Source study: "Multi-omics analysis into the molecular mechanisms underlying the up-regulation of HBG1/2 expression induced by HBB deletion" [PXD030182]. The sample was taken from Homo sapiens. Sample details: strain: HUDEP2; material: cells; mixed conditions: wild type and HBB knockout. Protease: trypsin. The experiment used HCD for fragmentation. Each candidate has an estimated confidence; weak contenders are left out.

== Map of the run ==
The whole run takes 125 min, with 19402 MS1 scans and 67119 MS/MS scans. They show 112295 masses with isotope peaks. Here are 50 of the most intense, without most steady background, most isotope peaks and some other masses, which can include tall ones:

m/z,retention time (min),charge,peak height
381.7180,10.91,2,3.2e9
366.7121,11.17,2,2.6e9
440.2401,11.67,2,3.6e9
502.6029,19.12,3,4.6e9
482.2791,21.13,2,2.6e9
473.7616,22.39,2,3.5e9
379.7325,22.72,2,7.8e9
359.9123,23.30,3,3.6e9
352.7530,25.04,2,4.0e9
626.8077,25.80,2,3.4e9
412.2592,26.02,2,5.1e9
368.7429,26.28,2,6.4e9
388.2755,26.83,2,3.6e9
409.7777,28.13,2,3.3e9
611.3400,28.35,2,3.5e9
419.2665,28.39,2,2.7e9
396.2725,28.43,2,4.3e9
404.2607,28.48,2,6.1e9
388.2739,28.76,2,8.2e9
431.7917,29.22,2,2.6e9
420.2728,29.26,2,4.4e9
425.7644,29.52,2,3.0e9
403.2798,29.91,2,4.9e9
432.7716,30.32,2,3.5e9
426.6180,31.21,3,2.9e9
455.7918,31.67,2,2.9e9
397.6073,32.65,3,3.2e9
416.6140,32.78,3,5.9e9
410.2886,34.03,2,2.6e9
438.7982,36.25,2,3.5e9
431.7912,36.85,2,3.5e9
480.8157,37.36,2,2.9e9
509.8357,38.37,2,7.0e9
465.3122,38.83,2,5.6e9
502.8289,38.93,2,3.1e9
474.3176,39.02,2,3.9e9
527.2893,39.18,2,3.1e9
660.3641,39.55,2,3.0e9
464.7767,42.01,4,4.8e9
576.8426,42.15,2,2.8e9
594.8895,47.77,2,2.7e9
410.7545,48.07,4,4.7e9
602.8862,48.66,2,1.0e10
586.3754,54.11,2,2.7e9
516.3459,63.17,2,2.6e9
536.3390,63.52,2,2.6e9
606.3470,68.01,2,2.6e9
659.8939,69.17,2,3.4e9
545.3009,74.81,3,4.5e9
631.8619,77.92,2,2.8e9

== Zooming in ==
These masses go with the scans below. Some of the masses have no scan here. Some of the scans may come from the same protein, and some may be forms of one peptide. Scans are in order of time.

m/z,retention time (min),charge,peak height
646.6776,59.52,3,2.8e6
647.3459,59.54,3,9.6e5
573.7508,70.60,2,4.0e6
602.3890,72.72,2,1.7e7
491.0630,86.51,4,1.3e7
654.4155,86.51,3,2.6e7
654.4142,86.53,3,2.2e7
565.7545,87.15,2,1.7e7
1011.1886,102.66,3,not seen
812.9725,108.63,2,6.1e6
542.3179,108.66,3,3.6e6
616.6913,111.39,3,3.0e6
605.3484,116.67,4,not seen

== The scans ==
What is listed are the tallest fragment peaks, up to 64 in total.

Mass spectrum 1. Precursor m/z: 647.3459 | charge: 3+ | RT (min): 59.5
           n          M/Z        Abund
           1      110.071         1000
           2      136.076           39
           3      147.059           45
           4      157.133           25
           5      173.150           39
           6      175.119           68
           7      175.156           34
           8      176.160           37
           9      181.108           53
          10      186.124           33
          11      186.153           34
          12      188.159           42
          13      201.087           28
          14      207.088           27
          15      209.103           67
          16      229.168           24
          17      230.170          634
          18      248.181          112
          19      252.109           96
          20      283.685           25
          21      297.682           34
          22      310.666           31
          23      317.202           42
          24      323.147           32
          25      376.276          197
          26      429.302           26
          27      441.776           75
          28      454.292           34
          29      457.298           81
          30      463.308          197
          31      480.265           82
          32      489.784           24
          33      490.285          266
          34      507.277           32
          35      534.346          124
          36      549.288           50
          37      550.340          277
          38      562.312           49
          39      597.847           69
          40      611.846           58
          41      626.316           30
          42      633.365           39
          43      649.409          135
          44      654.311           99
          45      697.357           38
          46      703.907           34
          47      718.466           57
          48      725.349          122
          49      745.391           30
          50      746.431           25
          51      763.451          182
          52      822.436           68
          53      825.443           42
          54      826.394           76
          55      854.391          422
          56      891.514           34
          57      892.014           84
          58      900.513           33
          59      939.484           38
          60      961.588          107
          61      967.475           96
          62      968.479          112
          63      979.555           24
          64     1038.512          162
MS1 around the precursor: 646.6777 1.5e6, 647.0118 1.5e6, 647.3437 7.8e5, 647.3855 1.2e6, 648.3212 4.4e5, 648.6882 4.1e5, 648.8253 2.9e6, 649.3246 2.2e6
Peaks accounted for:
| m/z | ion |
|---|---|
| 376.276 | y1 |
| 463.308 | y2 |
| 550.340 | y3 |
| 649.409 | y4 |
| 763.451 | y5 |
| 900.513 | y6 |
| 317.202 | b1 |
| 480.265 | b2 |
| 654.311 | b3 |
| 725.349 | b4 |
| 854.391 | b5 |
| 967.475 | b6 |
| 1038.512 | b7 |
| 746.431 | y5-NH3 |
| 626.316 | a3 |
| 697.357 | a4 |
| 826.394 | a5 |
| 939.484 | a6 |
| 181.108 | internal AH-CO |
| 201.087 | internal AE |
| 209.103 | internal AH |
| 252.109 | internal HN |
| 323.147 | internal AHN |
| 110.071 | H immonium |
| 136.076 | Y immonium |
| 230.170 | cleaved tag |
| 968.479 | b6 13C |
Call: [+229.1629]-SYC[+71.0371]AEIAHNVSSK[+229.1629] selected as M+2 (highly likely, 90%)

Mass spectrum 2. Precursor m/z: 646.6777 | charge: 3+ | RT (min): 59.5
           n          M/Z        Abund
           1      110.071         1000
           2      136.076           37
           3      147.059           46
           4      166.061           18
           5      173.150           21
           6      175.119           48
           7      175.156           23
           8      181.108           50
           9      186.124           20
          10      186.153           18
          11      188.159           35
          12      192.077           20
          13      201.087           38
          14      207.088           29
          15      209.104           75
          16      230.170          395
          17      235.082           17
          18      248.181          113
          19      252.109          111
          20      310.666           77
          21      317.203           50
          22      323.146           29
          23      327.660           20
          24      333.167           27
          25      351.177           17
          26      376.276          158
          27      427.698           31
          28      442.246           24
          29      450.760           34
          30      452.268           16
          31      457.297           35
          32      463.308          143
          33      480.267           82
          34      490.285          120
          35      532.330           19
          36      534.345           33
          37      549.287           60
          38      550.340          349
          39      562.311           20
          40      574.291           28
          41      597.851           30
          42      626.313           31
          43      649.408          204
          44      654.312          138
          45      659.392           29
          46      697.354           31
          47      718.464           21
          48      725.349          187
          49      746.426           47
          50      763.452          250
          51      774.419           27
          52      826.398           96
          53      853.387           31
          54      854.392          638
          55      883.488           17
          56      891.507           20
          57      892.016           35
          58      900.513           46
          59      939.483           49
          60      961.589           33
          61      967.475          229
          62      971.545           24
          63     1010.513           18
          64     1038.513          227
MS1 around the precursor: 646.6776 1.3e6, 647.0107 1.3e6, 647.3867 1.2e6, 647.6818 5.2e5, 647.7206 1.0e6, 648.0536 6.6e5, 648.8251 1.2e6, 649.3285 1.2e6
Peaks accounted for:
| m/z | ion |
|---|---|
| 376.276 | y1 |
| 463.308 | y2 |
| 550.340 | y3 |
| 649.408 | y4 |
| 763.452 | y5 |
| 900.513 | y6 |
| 450.760 | y6²⁺ |
| 971.545 | y7 |
| 317.203 | b1 |
| 480.267 | b2 |
| 654.312 | b3 |
| 725.349 | b4 |
| 854.392 | b5 |
| 967.475 | b6 |
| 1038.513 | b7 |
| 532.330 | y3-H2O |
| 746.426 | y5-NH3 |
| 883.488 | y6-NH3 |
| 442.246 | y6-NH3²⁺ |
| 452.268 | a2 |
| 626.313 | a3 |
| 697.354 | a4 |
| 826.398 | a5 |
| 939.483 | a6 |
| 1010.513 | a7 |
| 181.108 | internal AH-CO |
| 201.087 | internal AE |
| 209.104 | internal AH |
| 252.109 | internal HN |
| 323.146 | internal AHN |
| 351.177 | internal HNV |
| 110.071 | H immonium |
| 136.076 | Y immonium |
| 230.170 | cleaved tag |
Call: [+229.1629]-SYC[+71.0371]AEIAHNVSSK[+229.1629] (highly likely, 90%)

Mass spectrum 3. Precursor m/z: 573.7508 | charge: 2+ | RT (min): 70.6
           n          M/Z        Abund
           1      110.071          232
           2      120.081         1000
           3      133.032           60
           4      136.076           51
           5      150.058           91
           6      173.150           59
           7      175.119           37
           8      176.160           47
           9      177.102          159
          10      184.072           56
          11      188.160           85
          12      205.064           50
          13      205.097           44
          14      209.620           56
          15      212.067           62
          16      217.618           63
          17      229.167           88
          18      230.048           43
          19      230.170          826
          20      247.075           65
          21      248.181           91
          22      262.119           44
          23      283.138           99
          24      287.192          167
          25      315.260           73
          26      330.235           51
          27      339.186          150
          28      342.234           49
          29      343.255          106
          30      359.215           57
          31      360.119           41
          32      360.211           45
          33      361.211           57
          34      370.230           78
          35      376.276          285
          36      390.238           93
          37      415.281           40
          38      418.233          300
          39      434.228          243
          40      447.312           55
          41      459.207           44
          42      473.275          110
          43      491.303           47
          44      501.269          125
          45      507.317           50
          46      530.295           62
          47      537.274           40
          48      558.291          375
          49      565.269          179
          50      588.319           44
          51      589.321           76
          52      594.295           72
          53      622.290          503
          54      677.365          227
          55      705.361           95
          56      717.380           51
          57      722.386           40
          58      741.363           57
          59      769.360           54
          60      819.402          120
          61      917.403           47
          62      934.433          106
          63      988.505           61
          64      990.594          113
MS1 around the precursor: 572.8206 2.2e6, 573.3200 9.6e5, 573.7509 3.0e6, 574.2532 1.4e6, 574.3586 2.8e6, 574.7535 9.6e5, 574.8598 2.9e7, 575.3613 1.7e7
Peaks accounted for:
| m/z | ion |
|---|---|
| 150.058 | y1 |
| 287.192 | b1 |
| 434.228 | b2 |
| 565.269 | b3 |
| 622.290 | b4 |
| 769.360 | b5 |
| 247.075 | y2-NH3 |
| 370.230 | b2-CH4SO |
| 501.269 | b3-CH4SO |
| 558.291 | b4-CH4SO |
| 705.361 | b5-CH4SO |
| 819.402 | b6-CH4SO |
| 537.274 | a3 |
| 594.295 | a4 |
| 741.363 | a5 |
| 120.081 | F immonium |
| 230.170 | cleaved tag |
Call: (tmt)-GM(ox)MGFNNM (about even, 55%) / (tmt)-GMM(ox)GFNNM (about even, 40%)
Same sequence; the site is what is uncertain.

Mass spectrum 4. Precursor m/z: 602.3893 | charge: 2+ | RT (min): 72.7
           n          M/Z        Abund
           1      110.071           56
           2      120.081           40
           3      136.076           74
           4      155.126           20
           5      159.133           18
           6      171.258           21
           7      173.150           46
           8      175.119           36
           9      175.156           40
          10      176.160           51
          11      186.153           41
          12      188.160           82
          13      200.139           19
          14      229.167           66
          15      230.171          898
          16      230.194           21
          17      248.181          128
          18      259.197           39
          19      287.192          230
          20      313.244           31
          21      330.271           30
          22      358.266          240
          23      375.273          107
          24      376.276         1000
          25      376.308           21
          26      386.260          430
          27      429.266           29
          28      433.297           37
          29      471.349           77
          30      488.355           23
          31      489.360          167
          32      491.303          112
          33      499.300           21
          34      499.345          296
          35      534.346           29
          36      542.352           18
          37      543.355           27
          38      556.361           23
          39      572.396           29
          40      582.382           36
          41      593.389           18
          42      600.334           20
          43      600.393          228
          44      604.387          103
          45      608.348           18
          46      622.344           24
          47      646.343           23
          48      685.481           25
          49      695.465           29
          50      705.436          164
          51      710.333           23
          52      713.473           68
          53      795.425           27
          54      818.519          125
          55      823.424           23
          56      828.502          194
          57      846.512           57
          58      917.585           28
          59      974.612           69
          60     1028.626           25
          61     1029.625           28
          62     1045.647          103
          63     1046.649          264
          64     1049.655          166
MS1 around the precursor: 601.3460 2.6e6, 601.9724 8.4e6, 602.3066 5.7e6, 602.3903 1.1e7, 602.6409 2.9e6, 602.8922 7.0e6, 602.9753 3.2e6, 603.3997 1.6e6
Peaks accounted for:
| m/z | ion |
|---|---|
| 376.276 | y1 |
| 491.303 | y2 |
| 604.387 | y3 |
| 705.436 | y4 |
| 818.519 | y5 |
| 917.585 | y6 |
| 287.192 | b1 |
| 386.260 | b2 |
| 499.345 | b3 |
| 600.393 | b4 |
| 713.473 | b5 |
| 828.502 | b6 |
| 582.382 | b4-H2O |
| 695.465 | b5-H2O |
| 259.197 | a1 |
| 358.266 | a2 |
| 471.349 | a3 |
| 572.396 | a4 |
| 685.481 | a5 |
| 593.389 | precursor-H2O²⁺ |
| 230.171 | cleaved tag |
Call: (tmt)-GVITLDK(tmt) (almost certain, 99%)

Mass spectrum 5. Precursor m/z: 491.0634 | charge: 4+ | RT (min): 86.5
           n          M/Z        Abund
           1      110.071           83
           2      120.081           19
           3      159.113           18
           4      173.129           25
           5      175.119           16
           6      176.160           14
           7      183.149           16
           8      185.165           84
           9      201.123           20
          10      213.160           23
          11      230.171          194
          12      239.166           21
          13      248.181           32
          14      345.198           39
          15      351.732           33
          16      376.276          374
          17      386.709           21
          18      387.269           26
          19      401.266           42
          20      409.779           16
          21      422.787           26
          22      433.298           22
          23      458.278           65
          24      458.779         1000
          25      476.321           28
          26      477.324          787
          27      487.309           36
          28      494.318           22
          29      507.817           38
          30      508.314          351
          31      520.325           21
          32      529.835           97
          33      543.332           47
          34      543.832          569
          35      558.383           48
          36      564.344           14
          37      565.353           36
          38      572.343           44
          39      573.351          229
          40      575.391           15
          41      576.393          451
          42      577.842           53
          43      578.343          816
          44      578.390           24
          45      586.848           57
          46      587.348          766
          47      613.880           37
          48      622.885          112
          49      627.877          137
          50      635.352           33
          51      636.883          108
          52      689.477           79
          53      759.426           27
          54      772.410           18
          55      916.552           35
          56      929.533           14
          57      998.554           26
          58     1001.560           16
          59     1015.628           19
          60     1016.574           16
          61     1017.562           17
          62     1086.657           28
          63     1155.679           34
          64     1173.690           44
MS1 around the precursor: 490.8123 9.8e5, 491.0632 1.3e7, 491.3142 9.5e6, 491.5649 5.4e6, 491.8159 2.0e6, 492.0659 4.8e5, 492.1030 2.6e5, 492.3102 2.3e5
Peaks accounted for:
| m/z | ion |
|---|---|
| 376.276 | y1 |
| 477.324 | y2 |
| 239.166 | y2²⁺ |
| 576.393 | y3 |
| 689.477 | y4 |
| 345.198 | b1 |
| 351.732 | b2²⁺ |
| 401.266 | b3²⁺ |
| 916.552 | b4 |
| 458.779 | b4²⁺ |
| 1015.628 | b5 |
| 508.314 | b5²⁺ |
| 1086.657 | b6 |
| 543.832 | b6²⁺ |
| 1173.690 | b7 |
| 587.348 | b7²⁺ |
| 636.883 | b8²⁺ |
| 558.383 | y3-H2O |
| 572.343 | y9-NH3²⁺ |
| 1155.679 | b7-H2O |
| 578.343 | b7-H2O²⁺ |
| 627.877 | b8-H2O²⁺ |
| 173.129 | internal VT-CO |
| 185.165 | internal VI-CO |
| 201.123 | internal VT |
| 213.160 | internal VI |
| 230.171 | cleaved tag |
Call: (tmt)-DK(tmt)VDVASVIVTK(tmt) (almost certain, 99%)

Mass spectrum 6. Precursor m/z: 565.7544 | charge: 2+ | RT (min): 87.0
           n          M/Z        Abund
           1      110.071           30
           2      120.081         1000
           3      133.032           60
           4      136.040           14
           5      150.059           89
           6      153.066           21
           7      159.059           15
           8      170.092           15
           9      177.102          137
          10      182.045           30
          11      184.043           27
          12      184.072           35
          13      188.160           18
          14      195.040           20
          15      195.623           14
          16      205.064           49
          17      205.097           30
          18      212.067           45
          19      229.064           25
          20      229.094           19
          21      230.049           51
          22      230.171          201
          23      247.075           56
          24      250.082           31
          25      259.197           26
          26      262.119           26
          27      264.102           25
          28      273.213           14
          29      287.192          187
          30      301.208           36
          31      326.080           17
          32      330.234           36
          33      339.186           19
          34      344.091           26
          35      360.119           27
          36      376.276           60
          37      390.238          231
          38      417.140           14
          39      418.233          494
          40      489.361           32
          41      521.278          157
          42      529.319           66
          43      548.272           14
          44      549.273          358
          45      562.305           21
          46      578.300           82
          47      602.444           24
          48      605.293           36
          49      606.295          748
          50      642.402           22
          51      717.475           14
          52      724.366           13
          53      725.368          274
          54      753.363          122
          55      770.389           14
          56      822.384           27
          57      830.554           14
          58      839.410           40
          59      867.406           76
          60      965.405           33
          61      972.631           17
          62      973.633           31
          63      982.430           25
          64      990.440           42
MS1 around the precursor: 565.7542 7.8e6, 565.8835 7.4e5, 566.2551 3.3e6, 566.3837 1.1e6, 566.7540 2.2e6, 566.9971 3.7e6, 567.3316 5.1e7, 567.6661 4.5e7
Peaks accounted for:
| m/z | ion |
|---|---|
| 150.059 | y1 |
| 264.102 | y2 |
| 287.192 | b1 |
| 418.233 | b2 |
| 549.273 | b3 |
| 606.295 | b4 |
| 753.363 | b5 |
| 867.406 | b6 |
| 247.075 | y2-NH3 |
| 259.197 | a1 |
| 390.238 | a2 |
| 521.278 | a3 |
| 578.300 | a4 |
| 725.368 | a5 |
| 839.410 | a6 |
| 177.102 | internal GF-CO |
| 205.097 | internal GF |
| 229.094 | internal NN |
| 262.119 | internal FN |
| 120.081 | F immonium |
| 230.171 | cleaved tag |
Call: (tmt)-GMMGFNNM (almost certain, 99%)

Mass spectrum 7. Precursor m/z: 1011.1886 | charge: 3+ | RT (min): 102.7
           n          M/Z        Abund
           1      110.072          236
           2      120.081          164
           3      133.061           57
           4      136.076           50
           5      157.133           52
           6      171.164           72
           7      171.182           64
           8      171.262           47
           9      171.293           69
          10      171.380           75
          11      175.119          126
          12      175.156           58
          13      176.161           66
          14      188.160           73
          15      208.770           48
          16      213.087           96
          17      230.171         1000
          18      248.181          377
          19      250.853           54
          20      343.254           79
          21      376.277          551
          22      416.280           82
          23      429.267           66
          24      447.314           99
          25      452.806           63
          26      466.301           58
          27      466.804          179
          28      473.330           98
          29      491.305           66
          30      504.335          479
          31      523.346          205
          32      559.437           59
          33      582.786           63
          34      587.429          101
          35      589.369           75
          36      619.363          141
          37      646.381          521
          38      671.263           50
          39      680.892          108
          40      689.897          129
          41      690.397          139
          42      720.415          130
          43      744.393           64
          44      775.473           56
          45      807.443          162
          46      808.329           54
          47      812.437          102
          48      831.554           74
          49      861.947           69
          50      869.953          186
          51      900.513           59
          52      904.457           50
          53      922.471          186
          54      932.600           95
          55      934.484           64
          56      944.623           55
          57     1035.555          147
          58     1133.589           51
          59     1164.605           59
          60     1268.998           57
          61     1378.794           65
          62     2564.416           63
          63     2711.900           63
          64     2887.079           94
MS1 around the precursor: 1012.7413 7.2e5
Peaks accounted for:
| m/z | ion |
|---|---|
| 376.277 | y1 |
| 447.314 | y2 |
| 504.335 | y3 |
| 619.363 | y4 |
| 720.415 | y5 |
| 807.443 | y6 |
| 922.471 | y7 |
| 1035.555 | y8 |
| 1164.605 | y9 |
| 587.429 | b1 |
| 831.554 | b3 |
| 416.280 | b3²⁺ |
| 932.600 | b4 |
| 466.804 | b4²⁺ |
| 523.346 | b5²⁺ |
| 646.381 | b7²⁺ |
| 1378.794 | b8 |
| 689.897 | b8²⁺ |
| 812.437 | b10²⁺ |
| 869.953 | b11²⁺ |
| 904.457 | y7-H2O |
| 680.892 | b8-H2O²⁺ |
| 559.437 | a1 |
| 230.171 | cleaved tag |
| 690.397 | b8²⁺ 13C |
Call: (tmt)-K(tmt)LMTIMDSMNDQELDSTDGAK(tmt) selected as M+1 (almost certain, 98%)

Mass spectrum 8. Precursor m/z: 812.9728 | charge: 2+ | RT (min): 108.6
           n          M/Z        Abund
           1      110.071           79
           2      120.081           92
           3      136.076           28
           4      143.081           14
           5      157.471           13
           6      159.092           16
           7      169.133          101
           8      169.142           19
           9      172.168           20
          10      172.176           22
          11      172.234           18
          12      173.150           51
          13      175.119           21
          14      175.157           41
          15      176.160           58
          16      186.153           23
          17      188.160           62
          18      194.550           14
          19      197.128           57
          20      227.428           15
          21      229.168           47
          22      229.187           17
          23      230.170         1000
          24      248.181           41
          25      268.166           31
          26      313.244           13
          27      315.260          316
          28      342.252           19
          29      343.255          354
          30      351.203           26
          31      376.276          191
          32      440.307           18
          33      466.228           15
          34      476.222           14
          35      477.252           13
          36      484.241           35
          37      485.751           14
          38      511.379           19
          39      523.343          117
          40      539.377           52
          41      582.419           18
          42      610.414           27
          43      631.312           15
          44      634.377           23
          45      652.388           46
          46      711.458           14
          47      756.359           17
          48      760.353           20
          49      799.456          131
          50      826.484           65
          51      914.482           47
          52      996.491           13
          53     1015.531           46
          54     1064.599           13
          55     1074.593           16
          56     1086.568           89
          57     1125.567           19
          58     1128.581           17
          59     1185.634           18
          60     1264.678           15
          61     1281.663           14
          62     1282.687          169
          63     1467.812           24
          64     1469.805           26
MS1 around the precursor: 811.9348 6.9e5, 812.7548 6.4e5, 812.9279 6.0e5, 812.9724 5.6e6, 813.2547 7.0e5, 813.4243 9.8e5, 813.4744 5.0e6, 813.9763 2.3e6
Peaks accounted for:
| m/z | ion |
|---|---|
| 376.276 | y1 |
| 523.343 | y2 |
| 652.388 | y3 |
| 799.456 | y4 |
| 914.482 | y5 |
| 1015.531 | y6 |
| 1086.568 | y7 |
| 1185.634 | y8 |
| 1282.687 | y9 |
| 343.255 | b1 |
| 440.307 | b2 |
| 539.377 | b3 |
| 610.414 | b4 |
| 711.458 | b5 |
| 826.484 | b6 |
| 634.377 | y3-H2O |
| 1264.678 | y9-H2O |
| 315.260 | a1 |
| 511.379 | a3 |
| 582.419 | a4 |
| 169.133 | internal PV-CO |
| 197.128 | internal PV |
| 268.166 | internal PVA |
| 484.241 | internal PVATD |
| 631.312 | internal PVATDF |
| 120.081 | F immonium |
| 230.170 | cleaved tag |
Call: (tmt)-LPVATDFEFK(tmt) (almost certain, 99%)

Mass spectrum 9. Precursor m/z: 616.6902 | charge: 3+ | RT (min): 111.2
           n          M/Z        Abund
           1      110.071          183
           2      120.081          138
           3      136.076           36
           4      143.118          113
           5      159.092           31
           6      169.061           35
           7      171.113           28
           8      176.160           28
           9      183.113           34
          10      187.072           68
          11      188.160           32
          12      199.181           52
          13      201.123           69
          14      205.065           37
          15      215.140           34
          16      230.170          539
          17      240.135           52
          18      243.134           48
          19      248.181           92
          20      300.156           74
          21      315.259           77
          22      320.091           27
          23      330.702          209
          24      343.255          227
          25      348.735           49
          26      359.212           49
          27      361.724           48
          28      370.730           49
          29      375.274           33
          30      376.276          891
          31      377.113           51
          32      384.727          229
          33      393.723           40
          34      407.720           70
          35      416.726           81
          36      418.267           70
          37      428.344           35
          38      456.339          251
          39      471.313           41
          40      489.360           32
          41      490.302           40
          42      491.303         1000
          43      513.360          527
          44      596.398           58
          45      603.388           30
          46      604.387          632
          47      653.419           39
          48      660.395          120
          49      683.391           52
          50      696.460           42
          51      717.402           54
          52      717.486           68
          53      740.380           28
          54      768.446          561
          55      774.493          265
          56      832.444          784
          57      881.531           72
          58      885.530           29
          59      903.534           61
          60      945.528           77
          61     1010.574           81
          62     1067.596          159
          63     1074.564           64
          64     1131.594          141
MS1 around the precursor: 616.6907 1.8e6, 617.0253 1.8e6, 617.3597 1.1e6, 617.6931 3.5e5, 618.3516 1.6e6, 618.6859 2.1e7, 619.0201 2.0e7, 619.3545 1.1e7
Peaks accounted for:
| m/z | ion |
|---|---|
| 376.276 | y1 |
| 491.303 | y2 |
| 604.387 | y3 |
| 774.493 | y5 |
| 903.534 | y6 |
| 343.255 | b1 |
| 456.339 | b2 |
| 513.360 | b3 |
| 660.395 | b4 |
| 832.444 | b6 |
| 945.528 | b7 |
| 1074.564 | b8 |
| 1131.594 | b9 |
| 885.530 | y6-H2O |
| 596.398 | b4-CH4SO |
| 653.419 | b5-CH4SO |
| 768.446 | b6-CH4SO |
| 881.531 | b7-CH4SO |
| 1010.574 | b8-CH4SO |
| 1067.596 | b9-CH4SO |
| 315.259 | a1 |
| 428.344 | a2 |
| 143.118 | internal LG-CO |
| 169.061 | internal EG-H2O |
| 171.113 | internal LG |
| 187.072 | internal EG |
| 205.065 | internal GM(ox) |
| 215.140 | internal IE-CO |
| 243.134 | internal IE |
| 300.156 | internal IEG |
| 320.091 | internal M(ox)GD |
| 377.113 | internal GM(ox)GD |
| 230.170 | cleaved tag |
Call: (tmt)-LLGM(ox)GDIEGLIDK(tmt) (almost certain, 99%)

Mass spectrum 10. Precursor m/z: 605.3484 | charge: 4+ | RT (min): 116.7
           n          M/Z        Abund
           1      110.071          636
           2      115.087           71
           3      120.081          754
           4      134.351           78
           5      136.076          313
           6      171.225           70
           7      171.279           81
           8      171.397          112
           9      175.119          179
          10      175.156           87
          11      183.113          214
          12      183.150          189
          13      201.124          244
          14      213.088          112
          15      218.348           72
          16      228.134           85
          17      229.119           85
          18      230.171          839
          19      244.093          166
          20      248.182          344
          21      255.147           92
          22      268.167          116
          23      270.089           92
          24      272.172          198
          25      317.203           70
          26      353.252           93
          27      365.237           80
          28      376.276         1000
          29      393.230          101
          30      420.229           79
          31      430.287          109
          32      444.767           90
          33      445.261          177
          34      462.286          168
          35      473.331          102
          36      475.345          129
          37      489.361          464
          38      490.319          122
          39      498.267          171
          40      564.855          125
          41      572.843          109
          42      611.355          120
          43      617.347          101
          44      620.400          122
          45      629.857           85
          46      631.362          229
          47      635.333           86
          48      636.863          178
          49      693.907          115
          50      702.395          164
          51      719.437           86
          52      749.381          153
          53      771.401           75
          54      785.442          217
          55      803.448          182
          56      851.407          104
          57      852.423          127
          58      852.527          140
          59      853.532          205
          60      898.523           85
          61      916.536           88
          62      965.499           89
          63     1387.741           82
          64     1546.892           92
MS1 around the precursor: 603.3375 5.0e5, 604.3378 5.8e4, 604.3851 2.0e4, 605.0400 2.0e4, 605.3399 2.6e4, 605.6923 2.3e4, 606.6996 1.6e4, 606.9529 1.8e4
Peaks accounted for:
| m/z | ion |
|---|---|
| 376.276 | y1 |
| 489.361 | y2 |
| 620.400 | y3 |
| 317.203 | b1 |
| 430.287 | b2 |
| 631.362 | b4 |
| 702.395 | b5 |
| 803.448 | b6 |
| 916.536 | b7 |
| 629.857 | y9-NH3²⁺ |
| 785.442 | b6-H2O |
| 898.523 | b7-H2O |
| 230.171 | cleaved tag |
Call: (tmt)-SLSNATIINEEVLNAMLK(tmt) (almost certain, 99%)

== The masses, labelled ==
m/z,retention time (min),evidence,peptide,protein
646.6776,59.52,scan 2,[+229.1629]-SYC[+71.0371]AEIAHNVSSK[+229.1629],RPL32
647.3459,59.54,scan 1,[+229.1629]-SYC[+71.0371]AEIAHNVSSK[+229.1629] selected as M+2,RPL32
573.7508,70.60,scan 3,(tmt)-GM(ox)MGFNNM (site uncertain),SRP54
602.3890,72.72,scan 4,(tmt)-GVITLDK(tmt),FAM120B
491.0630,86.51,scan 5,(tmt)-DK(tmt)VDVASVIVTK(tmt),SRP54
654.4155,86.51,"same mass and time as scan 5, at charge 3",(tmt)-DK(tmt)VDVASVIVTK(tmt),SRP54
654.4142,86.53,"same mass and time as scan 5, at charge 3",(tmt)-DK(tmt)VDVASVIVTK(tmt),SRP54
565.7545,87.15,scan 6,(tmt)-GMMGFNNM,SRP54
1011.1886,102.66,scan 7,(tmt)-K(tmt)LMTIMDSMNDQELDSTDGAK(tmt) selected as M+1,SRP54
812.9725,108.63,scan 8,(tmt)-LPVATDFEFK(tmt),FAM120B
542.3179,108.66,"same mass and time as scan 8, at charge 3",(tmt)-LPVATDFEFK(tmt),FAM120B
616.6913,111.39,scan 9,(tmt)-LLGM(ox)GDIEGLIDK(tmt),SRP54
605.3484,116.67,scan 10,(tmt)-SLSNATIINEEVLNAMLK(tmt),SRP54

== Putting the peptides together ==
- Scans 3, 5, 6, 7, 9 and 10: 5 peptides of Signal recognition particle subunit SRP54 (SRP54, P61011). These scans cover residues 16-33, 238-249, 294-306, 374-394 and 497-504 of its 504 residues.
- Scans 4 and 8: 2 peptides of Constitutive coactivator of peroxisome proliferator-activated receptor gamma (FAM120B, Q96EK7). These scans cover residues 320-326 and 532-541 of its 910 residues.